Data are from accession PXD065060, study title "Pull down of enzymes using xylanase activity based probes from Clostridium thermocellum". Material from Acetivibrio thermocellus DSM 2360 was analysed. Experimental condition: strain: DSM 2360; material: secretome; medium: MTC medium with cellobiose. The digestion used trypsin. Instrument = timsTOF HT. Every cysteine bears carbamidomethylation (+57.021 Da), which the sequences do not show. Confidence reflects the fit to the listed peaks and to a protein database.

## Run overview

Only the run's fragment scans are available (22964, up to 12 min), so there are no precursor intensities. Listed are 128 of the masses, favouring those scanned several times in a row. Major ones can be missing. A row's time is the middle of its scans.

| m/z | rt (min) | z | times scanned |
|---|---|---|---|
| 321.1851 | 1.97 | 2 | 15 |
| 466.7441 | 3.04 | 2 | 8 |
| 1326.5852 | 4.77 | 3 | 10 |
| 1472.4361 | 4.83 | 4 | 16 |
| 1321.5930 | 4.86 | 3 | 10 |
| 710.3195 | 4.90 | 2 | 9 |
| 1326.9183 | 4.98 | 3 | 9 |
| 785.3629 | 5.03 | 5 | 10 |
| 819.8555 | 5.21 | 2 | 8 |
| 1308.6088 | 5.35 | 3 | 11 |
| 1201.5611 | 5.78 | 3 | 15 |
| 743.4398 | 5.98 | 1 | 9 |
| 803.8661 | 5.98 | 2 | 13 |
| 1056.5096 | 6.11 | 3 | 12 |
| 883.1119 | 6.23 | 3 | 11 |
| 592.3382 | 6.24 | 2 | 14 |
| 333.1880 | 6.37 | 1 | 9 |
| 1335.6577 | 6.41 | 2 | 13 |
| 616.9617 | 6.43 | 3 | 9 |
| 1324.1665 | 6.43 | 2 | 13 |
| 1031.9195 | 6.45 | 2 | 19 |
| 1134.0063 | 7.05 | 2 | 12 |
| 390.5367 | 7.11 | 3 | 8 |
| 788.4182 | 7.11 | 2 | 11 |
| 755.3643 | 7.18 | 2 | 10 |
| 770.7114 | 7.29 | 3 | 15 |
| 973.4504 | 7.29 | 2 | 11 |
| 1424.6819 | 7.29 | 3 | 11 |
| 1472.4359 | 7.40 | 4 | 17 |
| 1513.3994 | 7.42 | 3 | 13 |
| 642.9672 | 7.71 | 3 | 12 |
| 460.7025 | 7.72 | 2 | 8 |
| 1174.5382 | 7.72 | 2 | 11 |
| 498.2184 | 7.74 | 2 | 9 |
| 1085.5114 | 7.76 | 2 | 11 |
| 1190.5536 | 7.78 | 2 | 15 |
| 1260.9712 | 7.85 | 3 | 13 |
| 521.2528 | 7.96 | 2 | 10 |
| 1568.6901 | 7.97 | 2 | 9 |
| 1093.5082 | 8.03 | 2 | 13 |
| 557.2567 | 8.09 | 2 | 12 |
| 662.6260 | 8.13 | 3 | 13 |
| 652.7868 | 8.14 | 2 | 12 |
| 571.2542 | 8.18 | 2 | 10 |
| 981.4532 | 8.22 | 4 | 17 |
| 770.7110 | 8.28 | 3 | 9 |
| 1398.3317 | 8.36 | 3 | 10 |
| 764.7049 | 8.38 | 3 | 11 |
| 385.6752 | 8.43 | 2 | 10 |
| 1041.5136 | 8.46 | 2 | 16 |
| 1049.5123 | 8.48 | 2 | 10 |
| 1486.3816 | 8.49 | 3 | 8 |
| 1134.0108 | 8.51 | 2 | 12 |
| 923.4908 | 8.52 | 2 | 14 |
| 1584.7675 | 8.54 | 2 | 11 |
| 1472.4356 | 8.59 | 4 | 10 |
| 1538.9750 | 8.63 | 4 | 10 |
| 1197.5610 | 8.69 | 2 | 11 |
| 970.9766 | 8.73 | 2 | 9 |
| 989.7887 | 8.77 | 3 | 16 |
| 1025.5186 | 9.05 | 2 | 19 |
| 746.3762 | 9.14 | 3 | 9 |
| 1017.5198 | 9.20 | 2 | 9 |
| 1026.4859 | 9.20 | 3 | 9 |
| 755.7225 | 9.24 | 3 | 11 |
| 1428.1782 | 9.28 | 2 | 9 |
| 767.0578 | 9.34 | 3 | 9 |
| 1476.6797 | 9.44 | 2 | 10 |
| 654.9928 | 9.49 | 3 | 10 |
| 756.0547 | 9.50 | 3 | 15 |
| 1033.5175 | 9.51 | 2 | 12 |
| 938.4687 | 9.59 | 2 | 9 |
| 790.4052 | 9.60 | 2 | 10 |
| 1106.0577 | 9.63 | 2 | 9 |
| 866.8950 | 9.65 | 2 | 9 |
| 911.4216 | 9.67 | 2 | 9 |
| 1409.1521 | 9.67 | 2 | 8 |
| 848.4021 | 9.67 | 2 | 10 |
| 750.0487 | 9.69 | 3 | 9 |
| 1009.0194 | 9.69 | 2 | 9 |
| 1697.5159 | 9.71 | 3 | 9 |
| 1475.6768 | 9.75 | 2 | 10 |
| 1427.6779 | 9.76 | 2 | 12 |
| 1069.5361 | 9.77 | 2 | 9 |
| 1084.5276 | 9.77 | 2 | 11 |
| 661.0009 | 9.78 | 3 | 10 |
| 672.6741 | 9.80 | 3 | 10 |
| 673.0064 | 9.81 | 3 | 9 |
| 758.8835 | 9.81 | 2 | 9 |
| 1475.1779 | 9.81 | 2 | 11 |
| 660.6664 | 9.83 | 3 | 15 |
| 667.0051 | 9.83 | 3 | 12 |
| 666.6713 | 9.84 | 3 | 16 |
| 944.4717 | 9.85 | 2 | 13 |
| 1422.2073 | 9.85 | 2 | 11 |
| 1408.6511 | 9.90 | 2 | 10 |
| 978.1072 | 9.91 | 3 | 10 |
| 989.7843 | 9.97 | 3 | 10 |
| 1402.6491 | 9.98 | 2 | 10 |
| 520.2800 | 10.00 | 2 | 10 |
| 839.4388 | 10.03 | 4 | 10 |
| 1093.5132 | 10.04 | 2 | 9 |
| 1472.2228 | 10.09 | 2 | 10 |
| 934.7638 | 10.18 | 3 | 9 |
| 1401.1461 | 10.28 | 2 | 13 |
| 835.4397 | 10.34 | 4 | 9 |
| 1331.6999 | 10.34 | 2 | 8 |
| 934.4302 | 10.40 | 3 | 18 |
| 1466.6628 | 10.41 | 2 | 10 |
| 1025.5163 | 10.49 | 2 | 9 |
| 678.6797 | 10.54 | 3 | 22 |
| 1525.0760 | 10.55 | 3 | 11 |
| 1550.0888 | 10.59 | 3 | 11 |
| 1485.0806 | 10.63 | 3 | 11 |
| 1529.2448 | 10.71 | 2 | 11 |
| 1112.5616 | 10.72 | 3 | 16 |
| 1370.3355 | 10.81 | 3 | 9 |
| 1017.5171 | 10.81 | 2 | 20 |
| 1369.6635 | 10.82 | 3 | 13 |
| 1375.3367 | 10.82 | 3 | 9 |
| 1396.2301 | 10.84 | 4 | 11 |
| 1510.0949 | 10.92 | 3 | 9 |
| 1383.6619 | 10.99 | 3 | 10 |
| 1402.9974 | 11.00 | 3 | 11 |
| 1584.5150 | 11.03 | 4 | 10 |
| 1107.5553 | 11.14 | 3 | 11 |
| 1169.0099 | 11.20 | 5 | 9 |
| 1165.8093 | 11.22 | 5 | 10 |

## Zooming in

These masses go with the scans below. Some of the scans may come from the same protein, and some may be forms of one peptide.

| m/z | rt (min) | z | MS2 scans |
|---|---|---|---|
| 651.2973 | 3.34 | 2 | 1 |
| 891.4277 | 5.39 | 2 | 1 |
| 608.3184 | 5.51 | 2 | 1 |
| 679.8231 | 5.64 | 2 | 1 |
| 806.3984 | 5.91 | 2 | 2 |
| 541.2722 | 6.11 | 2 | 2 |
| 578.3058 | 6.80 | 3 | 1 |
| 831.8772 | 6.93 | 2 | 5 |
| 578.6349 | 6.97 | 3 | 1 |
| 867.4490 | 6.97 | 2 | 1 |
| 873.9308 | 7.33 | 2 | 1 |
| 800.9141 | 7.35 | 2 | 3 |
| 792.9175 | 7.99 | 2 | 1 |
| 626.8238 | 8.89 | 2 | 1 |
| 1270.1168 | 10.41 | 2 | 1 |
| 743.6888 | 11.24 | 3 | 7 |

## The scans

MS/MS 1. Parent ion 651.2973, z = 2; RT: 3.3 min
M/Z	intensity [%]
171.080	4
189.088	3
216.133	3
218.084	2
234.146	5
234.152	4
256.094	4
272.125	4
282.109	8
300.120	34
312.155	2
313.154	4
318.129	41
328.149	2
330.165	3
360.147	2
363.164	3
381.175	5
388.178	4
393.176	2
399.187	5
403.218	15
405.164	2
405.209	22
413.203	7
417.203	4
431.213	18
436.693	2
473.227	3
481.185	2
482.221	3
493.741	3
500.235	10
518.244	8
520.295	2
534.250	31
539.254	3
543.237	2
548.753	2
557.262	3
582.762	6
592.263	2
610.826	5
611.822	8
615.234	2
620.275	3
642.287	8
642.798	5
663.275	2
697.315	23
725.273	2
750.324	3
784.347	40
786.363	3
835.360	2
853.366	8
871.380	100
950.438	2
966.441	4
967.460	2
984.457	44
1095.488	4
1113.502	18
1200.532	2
Assignment: TSEISSYEGNSK (firm, 99%)
From: Copper amine oxidase-like domain-containing protein (Cthe_1912, A3DGQ2)
Ion assignments:
871.380: y_8+
984.457: y_9+
318.129: b_3+
784.347: y_7+
300.120: b_3-H2O+
534.250: y_5+
697.315: y_6+
405.209: y_4+
431.213: b_4+
1113.502: y_10+
403.218: a_4+
500.235: b_5-H2O+
853.366: y_8-H2O+
642.287: precursor-H2O++
518.244: b_5+
413.203: b_4-H2O+
234.146: y_2+
388.178: y_4-NH3+
1095.488: y_10-H2O+
966.441: y_9-H2O+
216.133: y_2-H2O+
189.088: b_2+
330.165: internal SEI
750.324: b_7-H2O+
557.262: y_10++
1200.532: y_11+
592.263: y_11-NH3++
312.155: internal SEI-H2O

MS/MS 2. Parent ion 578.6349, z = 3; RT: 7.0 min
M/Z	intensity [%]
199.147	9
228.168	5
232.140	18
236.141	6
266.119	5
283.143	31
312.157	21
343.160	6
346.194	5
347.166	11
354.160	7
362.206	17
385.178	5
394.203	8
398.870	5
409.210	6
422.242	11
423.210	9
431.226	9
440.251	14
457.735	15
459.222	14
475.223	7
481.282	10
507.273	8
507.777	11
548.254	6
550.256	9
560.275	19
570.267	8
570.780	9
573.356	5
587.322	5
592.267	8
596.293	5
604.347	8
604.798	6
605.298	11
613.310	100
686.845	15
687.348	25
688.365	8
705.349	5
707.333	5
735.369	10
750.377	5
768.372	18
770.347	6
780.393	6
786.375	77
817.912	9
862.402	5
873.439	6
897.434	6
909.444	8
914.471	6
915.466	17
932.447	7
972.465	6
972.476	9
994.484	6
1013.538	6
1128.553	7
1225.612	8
Assignment: VVYFPDVKPENVN[+0.9840]GR (firm, 98%)
From: Copper amine oxidase-like domain-containing protein (Cthe_1912, A3DGQ2)
Ion assignments:
613.310: y_11++
786.375: y_7+
687.348: y_12++ isotope
312.157: internal PDV
560.275: y_5+
232.140: y_2+
768.372: y_13++
362.206: b_3+
686.845: y_12++
457.735: y_8++
459.222: internal FPDV
440.251: internal PDVK
347.166: y_3+
507.777: y_9++ isotope
199.147: b_2+
817.912: y_14++
507.273: y_9++
1225.612: y_11+
1128.553: y_10+
604.798: y_11-NH3++
1013.538: y_9+
343.160: internal ENV
914.471: y_8+
897.434: y_8-NH3+
780.393: b_14++
228.168: internal VK
385.178: y_7-NH3++

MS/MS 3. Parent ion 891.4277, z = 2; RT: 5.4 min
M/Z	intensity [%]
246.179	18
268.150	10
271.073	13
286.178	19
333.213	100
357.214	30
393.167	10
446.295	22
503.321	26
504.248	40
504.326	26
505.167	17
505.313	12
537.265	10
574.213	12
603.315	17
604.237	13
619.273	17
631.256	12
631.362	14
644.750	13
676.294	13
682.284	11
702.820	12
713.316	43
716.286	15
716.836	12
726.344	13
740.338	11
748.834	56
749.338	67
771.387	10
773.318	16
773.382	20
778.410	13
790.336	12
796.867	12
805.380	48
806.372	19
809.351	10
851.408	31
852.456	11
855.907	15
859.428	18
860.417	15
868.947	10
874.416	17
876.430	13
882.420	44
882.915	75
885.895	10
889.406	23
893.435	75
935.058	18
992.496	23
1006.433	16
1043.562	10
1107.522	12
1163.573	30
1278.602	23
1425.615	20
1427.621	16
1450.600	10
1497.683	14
Assignment: ATLAM[+15.9949]DGNVDM[+15.9949]QGLSVK (firm, 99%)
From: Copper amine oxidase-like domain-containing protein (Cthe_1912, A3DGQ2)
Ion assignments:
333.213: y_3+
893.435: y_8+
882.915: precursor-NH3++
749.338: y_14++ isotope
748.834: y_14++
805.380: y_15++
882.420: precursor-H2O++
713.316: y_13++
504.248: b_5+
357.214: b_4+
1163.573: y_11+
503.321: y_5+
992.496: y_9+
889.406: b_9+
1278.602: y_12+
446.295: y_4+
773.382: y_15-CH4SO++
1425.615: y_13+
286.178: b_3+
246.179: y_2+
859.428: precursor-CH4SO++
619.273: b_6+
773.318: b_8-NH3+
855.907: y_16++
778.410: y_7+
676.294: b_7+
726.344: b_8-CH4SO+
790.336: b_8+
796.867: y_15-NH3++
716.836: y_14-CH4SO++
740.338: y_14-NH3++

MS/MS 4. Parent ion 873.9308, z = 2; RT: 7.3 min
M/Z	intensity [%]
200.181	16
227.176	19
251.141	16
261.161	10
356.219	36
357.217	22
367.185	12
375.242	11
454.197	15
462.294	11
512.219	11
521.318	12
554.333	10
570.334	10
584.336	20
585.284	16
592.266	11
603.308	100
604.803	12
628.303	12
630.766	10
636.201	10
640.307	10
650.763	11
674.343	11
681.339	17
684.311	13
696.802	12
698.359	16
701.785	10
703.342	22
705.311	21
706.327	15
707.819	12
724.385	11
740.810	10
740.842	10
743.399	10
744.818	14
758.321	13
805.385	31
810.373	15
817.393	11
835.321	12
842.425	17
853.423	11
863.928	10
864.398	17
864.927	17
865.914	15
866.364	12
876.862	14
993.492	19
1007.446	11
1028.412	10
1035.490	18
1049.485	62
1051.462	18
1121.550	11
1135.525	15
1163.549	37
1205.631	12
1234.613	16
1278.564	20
Assignment: LIELDNPDNYGENIK (good, 90%)
From: non-specific serine/threonine protein kinase (Cthe_0574, A3DCY1)
Ion assignments:
1049.485: y_9+
1163.549: y_10+
356.219: b_3+
357.217: y_3-NH3+
584.336: b_5+
1278.564: y_11+
227.176: b_2+
864.927: precursor-H2O++
681.339: b_6-NH3+
698.359: b_6+
706.327: y_6-NH3+
817.393: y_14++
630.766: y_11-H2O++

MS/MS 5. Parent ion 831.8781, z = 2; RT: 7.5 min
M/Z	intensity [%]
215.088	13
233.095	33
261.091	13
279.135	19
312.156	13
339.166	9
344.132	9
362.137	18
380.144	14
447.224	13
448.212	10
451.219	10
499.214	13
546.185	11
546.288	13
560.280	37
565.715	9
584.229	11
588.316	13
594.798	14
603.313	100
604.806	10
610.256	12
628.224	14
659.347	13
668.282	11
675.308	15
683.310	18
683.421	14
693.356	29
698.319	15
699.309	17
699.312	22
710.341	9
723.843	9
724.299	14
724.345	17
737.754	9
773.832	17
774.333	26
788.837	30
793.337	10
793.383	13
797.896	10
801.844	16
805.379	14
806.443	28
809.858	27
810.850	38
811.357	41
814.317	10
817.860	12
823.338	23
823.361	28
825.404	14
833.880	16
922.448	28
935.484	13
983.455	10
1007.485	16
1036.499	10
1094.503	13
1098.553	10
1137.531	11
Assignment: MESSEYELFVDGQK as its M+1 isotope (good, 90%)
From: Glycosyltransferase 36 (Cthe_2989, A3DJQ6)
Ion assignments:
233.095: a_2+
693.356: y_6+
806.443: y_7+
935.484: y_8+
261.091: b_2+
447.224: y_4+
546.288: y_5+
546.185: b_5-H2O+
1098.553: y_9+

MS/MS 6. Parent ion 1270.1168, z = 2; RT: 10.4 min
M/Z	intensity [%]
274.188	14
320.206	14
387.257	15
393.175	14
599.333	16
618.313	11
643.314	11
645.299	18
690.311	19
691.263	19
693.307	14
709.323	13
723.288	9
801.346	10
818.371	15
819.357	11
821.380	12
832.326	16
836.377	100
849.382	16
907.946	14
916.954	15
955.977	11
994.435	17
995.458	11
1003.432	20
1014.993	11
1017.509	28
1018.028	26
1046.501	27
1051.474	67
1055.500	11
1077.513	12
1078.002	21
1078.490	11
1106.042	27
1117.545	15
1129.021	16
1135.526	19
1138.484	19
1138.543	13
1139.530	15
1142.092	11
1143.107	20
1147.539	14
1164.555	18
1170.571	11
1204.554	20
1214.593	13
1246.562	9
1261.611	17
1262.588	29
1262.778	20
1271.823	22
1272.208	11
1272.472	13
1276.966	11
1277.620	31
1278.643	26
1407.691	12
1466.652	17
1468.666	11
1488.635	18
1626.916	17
Assignment: LSEYSQQPISELISDEDMSLVR (good, 90%)
From: Carbohydrate-binding CenC domain protein (Cthe_2805, A3DJ75)
Ion assignments:
836.377: b_7+
1051.474: y_9+
1277.620: y_11+
1262.588: b_11+
1046.501: b_9+
1204.554: y_21-H2O++
690.311: b_6-H2O+
1164.555: y_10+
1261.611: precursor-NH3++
818.371: b_7-H2O+
907.946: y_16-NH3++
274.188: y_2+
1147.539: y_10-NH3+
819.357: b_7-NH3+
1014.993: y_18-H2O++

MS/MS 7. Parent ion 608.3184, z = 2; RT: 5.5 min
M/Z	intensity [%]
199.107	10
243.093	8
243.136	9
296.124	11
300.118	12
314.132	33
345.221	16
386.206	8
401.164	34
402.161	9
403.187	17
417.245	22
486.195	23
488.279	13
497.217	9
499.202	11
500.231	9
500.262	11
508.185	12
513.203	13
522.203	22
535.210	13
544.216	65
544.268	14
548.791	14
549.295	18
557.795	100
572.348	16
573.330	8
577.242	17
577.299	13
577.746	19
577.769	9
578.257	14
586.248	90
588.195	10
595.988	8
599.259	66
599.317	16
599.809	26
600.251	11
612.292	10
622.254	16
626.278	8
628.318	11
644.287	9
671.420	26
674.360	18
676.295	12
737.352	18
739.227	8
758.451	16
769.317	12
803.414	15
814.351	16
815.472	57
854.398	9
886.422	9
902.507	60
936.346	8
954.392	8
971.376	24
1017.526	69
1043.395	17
Assignment: TPDSGSVNIGLR (firm, 99%)
From: Carbohydrate-binding CenC domain protein (Cthe_2805, A3DJ75)
Ion assignments:
557.795: y_11++
1017.526: y_10+
902.507: y_9+
815.472: y_8+
401.164: b_4+
314.132: b_3+
599.809: precursor-NH3++
671.420: y_6+
549.295: y_11-H2O++ isotope
345.221: y_3+
599.317: precursor-H2O++
758.451: y_7+
572.348: y_5+
548.791: y_11-H2O++
300.118: internal PDS
296.124: b_3-H2O+
500.262: y_10-H2O++
199.107: b_2+
854.398: b_9-NH3+
644.287: b_7+
626.278: b_7-H2O+

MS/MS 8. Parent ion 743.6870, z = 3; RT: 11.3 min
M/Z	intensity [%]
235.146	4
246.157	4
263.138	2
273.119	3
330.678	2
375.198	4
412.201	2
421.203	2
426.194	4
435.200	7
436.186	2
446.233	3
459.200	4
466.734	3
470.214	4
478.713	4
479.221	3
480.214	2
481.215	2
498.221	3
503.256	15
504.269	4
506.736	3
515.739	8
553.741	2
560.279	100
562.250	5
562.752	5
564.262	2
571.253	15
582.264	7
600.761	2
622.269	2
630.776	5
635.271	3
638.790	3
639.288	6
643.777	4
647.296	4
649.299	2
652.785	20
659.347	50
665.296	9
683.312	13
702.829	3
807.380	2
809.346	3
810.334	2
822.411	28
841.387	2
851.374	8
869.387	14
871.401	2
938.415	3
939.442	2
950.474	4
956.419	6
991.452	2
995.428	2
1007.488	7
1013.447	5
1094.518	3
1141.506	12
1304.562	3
Assignment: not identified

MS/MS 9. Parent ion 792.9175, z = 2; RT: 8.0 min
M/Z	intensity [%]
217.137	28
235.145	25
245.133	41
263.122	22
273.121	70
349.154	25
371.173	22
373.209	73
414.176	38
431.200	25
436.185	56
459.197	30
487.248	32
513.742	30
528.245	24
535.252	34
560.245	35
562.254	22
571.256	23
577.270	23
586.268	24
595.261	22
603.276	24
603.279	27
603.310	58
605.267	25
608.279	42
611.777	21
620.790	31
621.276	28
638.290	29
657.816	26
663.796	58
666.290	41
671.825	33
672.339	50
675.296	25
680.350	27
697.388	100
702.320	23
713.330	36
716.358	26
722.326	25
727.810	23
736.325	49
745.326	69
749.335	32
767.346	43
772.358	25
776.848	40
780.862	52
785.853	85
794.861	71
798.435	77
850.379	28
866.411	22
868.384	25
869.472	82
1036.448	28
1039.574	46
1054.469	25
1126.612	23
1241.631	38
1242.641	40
Assignment: LMVDSGLATPLNPEK (firm, 99%)
From: Phosphoenolpyruvate carboxykinase [GTP] (pckG, A3DJE3)
Ion assignments:
697.388: y_6+
869.472: y_8+
798.435: y_7+
373.209: y_3+
1039.574: y_10+
245.133: b_2+
1242.641: y_12+ isotope
1241.631: y_12+
487.248: y_4+
217.137: a_2+
680.350: y_6-NH3+
603.279: b_6+
716.358: b_7+
528.245: b_5-H2O+
1126.612: y_11+

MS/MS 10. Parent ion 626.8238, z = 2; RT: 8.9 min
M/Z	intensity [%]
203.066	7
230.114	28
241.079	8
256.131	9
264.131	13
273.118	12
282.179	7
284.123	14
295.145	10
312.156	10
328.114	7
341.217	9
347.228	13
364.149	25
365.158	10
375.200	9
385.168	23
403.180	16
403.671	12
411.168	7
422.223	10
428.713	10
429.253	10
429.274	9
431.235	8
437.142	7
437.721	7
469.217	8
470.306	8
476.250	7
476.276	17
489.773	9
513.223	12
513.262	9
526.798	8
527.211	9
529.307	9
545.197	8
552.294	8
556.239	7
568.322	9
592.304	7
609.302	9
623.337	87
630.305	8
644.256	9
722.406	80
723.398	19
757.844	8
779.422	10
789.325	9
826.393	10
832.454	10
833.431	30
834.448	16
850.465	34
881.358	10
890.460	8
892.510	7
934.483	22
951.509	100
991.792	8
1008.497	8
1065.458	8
Assignment: DSVTQVFESIK (firm, 99%)
From: Copper amine oxidase-like domain-containing protein (Cthe_1912, A3DGQ2)
Ion assignments:
951.509: y_8+
623.337: y_5+
722.406: y_6+
850.465: y_7+
833.431: y_7-NH3+
230.114: internal TQ
364.149: internal FES
385.168: b_4-H2O+
934.483: y_8-NH3+
403.180: b_4+
284.123: b_3-H2O+
347.228: y_3+
513.223: b_5-H2O+
832.454: y_7-H2O+
375.200: internal QVF
630.305: b_6+
203.066: b_2+
476.250: internal TQVF

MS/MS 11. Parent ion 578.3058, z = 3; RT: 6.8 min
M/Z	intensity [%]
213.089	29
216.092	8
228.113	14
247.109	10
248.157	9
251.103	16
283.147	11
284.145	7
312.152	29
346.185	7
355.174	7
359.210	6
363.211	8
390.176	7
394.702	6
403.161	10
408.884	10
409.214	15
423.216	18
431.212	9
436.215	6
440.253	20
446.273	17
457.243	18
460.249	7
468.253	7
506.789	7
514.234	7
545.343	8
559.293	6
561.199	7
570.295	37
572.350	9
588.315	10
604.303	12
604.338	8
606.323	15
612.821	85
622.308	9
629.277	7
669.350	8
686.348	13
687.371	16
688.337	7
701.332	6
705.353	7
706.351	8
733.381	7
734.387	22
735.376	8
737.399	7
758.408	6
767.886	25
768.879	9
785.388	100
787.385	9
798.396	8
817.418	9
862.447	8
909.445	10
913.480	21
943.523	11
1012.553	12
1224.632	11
Compared with scan 2, the neutral mass is about 0.99 Da lighter. Shifted by that mass, divided by the ion's charge: that scan's y_3+ to 346.185, y_5+ to 559.293, y_7+ to 785.388, y_8+ to 913.480, y_8++ to 457.243.
Assignment: VVYFPDVKPENVNGR (firm, 99%)
From: Copper amine oxidase-like domain-containing protein (Cthe_1912, A3DGQ2)
Ion assignments:
785.388: y_7+
612.821: y_11++
312.152: internal PDV
767.886: y_13++
913.480: y_8+
440.253: internal PDVK
457.243: y_8++
606.323: b_5+
686.348: y_12++
604.303: y_11-NH3++
1012.553: y_9+
1224.632: y_11+
588.315: b_5-H2O+
817.418: y_14++
688.337: y_6+
346.185: y_3+
559.293: y_5+

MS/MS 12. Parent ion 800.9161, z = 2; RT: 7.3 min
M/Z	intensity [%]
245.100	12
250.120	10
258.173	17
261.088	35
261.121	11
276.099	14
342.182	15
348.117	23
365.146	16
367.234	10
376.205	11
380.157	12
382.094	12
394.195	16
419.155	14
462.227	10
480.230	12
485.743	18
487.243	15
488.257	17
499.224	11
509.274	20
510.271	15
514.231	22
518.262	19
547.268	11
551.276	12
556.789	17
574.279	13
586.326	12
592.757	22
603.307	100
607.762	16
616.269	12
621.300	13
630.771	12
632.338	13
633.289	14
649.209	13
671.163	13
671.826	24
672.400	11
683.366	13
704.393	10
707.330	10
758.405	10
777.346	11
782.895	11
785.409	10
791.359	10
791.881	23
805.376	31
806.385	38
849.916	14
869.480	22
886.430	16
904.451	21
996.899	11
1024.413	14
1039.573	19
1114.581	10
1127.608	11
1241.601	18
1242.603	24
Compared with scan 9, the neutral mass is about 16.00 Da heavier. Recurring here: scan 9's y_4+, y_8+ and y_10+.
Assignment: LM[+15.9949]VDSGLATPLNPEK (good, 90%)
From: Phosphoenolpyruvate carboxykinase [GTP] (pckG, A3DJE3)
Ion assignments:
869.480: y_8+
904.451: b_9+
1039.573: y_10+
886.430: b_9-H2O+
342.182: b_3-H2O+
487.243: y_4+
1114.581: b_11+

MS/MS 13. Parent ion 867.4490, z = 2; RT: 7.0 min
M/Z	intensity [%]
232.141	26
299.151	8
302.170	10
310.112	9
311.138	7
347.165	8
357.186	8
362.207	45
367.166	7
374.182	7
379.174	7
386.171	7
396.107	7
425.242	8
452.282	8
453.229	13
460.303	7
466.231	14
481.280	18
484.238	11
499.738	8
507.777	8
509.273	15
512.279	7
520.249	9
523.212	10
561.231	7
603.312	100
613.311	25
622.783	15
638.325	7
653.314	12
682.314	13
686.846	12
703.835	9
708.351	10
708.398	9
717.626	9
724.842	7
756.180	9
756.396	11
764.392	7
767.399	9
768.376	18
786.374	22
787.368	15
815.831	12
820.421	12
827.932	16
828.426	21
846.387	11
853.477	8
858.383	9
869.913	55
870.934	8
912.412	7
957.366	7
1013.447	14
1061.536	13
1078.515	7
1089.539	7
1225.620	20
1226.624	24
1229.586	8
Same neutral mass as scan 2, in a different charge state and at about the same time. Shared peaks include that scan's b_3+, y_2+, y_3+, y_7+, y_11+, y_11++, y_12++ and y_13++.
Assignment: VVYFPDVKPENVN[+0.9840]GR (good, 95%)
From: Copper amine oxidase-like domain-containing protein (Cthe_1912, A3DGQ2)
Ion assignments:
362.207: b_3+
232.141: y_2+
613.311: y_11++
1226.624: y_11+ isotope
786.374: y_7+
1225.620: y_11+
481.280: a_4+
768.376: y_13++
509.273: b_4+
686.846: y_12++
820.421: b_7+
347.165: y_3+

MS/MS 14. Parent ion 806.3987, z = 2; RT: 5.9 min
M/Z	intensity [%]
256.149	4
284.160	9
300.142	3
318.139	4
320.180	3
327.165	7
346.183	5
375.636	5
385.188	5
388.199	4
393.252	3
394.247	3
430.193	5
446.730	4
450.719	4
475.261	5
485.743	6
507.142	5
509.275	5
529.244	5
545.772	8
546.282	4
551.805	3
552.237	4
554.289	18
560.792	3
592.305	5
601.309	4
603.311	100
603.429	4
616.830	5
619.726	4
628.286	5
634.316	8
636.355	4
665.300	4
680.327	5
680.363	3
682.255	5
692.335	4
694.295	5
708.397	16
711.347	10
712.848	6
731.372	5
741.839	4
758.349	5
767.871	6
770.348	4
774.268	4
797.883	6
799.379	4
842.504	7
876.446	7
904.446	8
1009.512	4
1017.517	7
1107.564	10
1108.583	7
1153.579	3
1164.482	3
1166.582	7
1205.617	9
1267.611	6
Assignment: unassigned

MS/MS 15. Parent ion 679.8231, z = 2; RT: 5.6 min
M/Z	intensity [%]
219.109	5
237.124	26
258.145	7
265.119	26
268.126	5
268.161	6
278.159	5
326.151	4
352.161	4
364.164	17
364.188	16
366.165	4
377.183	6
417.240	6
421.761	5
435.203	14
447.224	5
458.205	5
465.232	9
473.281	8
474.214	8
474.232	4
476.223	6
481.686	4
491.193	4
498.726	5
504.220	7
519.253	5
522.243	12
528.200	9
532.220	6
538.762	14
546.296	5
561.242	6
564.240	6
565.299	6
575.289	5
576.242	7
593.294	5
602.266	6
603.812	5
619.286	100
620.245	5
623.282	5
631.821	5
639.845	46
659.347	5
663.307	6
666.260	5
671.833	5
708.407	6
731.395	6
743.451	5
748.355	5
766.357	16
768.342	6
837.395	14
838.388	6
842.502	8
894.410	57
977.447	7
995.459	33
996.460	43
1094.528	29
Assignment: TYVTGAFPSACGK (firm, 99%)
From: Phosphoenolpyruvate carboxykinase [GTP] (pckG, A3DJE3)
Ion assignments:
619.286: y_6+
894.410: y_9+
995.459: y_10+
1094.528: y_11+
237.124: a_2+
265.119: b_2+
364.164: y_3+
364.188: b_3+
766.357: y_7+
435.203: y_4+
837.395: y_8+
538.762: y_11-H2O++
522.243: y_5+
465.232: b_4+
258.145: internal VTG
977.447: y_10-H2O+
504.220: y_5-H2O+
565.299: a_6+
377.183: internal TGAF
602.266: y_6-NH3+
575.289: b_6-H2O+
748.355: y_7-H2O+
593.294: b_6+
447.224: b_4-H2O+

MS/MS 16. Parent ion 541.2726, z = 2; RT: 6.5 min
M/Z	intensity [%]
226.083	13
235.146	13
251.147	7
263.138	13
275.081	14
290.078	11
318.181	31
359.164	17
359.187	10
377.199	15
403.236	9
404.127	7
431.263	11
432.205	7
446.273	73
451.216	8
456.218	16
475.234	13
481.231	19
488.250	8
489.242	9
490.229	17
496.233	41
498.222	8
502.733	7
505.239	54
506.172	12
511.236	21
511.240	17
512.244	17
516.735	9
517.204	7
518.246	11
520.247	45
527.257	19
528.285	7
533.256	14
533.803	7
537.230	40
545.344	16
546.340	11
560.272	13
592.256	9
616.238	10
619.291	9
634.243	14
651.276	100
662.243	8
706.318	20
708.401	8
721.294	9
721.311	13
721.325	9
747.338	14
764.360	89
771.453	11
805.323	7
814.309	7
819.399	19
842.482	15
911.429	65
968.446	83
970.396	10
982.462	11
Assignment: LGFLNCETK (firm, 99%)
From: Carbohydrate-binding CenC domain protein (Cthe_2805, A3DJ75)
Ion assignments:
651.276: y_5+
764.360: y_6+
968.446: y_8+
911.429: y_7+
537.230: y_4+
318.181: b_3+
456.218: y_7++
377.199: y_3+
747.338: y_6-NH3+
634.243: y_5-NH3+
431.263: b_4+
359.187: y_3-H2O+
517.204: internal LNCE
528.285: b_5-NH3+

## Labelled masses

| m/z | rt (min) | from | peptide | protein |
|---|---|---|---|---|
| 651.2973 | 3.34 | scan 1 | TSEISSYEGNSK | Copper amine oxidase-like domain-containing protein (A3DGQ2) |
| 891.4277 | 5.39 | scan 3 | ATLAM[+15.9949]DGNVDM[+15.9949]QGLSVK | Copper amine oxidase-like domain-containing protein (A3DGQ2) |
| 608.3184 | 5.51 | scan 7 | TPDSGSVNIGLR | Carbohydrate-binding CenC domain protein (A3DJ75) |
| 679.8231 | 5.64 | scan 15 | TYVTGAFPSACGK | pckG |
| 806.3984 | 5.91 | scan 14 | unassigned | - |
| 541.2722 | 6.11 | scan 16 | LGFLNCETK | Carbohydrate-binding CenC domain protein (A3DJ75) |
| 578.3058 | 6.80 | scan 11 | VVYFPDVKPENVNGR | Copper amine oxidase-like domain-containing protein (A3DGQ2) |
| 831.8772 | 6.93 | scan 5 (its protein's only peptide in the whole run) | MESSEYELFVDGQK as its M+1 isotope | Glycosyltransferase 36 (A3DJQ6) (rests on one peptide) |
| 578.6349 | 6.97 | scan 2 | VVYFPDVKPENVN[+0.9840]GR | Copper amine oxidase-like domain-containing protein (A3DGQ2) |
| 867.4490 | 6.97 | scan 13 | VVYFPDVKPENVN[+0.9840]GR | Copper amine oxidase-like domain-containing protein (A3DGQ2) |
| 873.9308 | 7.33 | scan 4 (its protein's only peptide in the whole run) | LIELDNPDNYGENIK | non-specific serine/threonine protein kinase (A3DCY1) (rests on one peptide) |
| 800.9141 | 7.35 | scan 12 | LM[+15.9949]VDSGLATPLNPEK | pckG |
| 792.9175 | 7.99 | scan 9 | LMVDSGLATPLNPEK | pckG |
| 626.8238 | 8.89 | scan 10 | DSVTQVFESIK | Copper amine oxidase-like domain-containing protein (A3DGQ2) |
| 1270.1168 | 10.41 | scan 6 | LSEYSQQPISELISDEDMSLVR | Carbohydrate-binding CenC domain protein (A3DJ75) |
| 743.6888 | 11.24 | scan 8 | unassigned | - |

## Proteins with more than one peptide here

- Scans 1, 2, 3, 10, 11 and 13: 4 peptides of Copper amine oxidase-like domain-containing protein (Cthe_1912, A3DGQ2). These scans cover residues 38-49, 94-110, 292-302 and 430-444 of its 535 residues.
- Scans 6, 7 and 16: 3 peptides of Carbohydrate-binding CenC domain protein (Cthe_2805, A3DJ75). These scans cover residues 162-182 and 427-448 of its 460 residues.
- Scans 9, 12 and 15: 2 peptides of Phosphoenolpyruvate carboxykinase [GTP] (pckG, A3DJE3). These scans cover residues 44-58 and 258-270 of its 605 residues.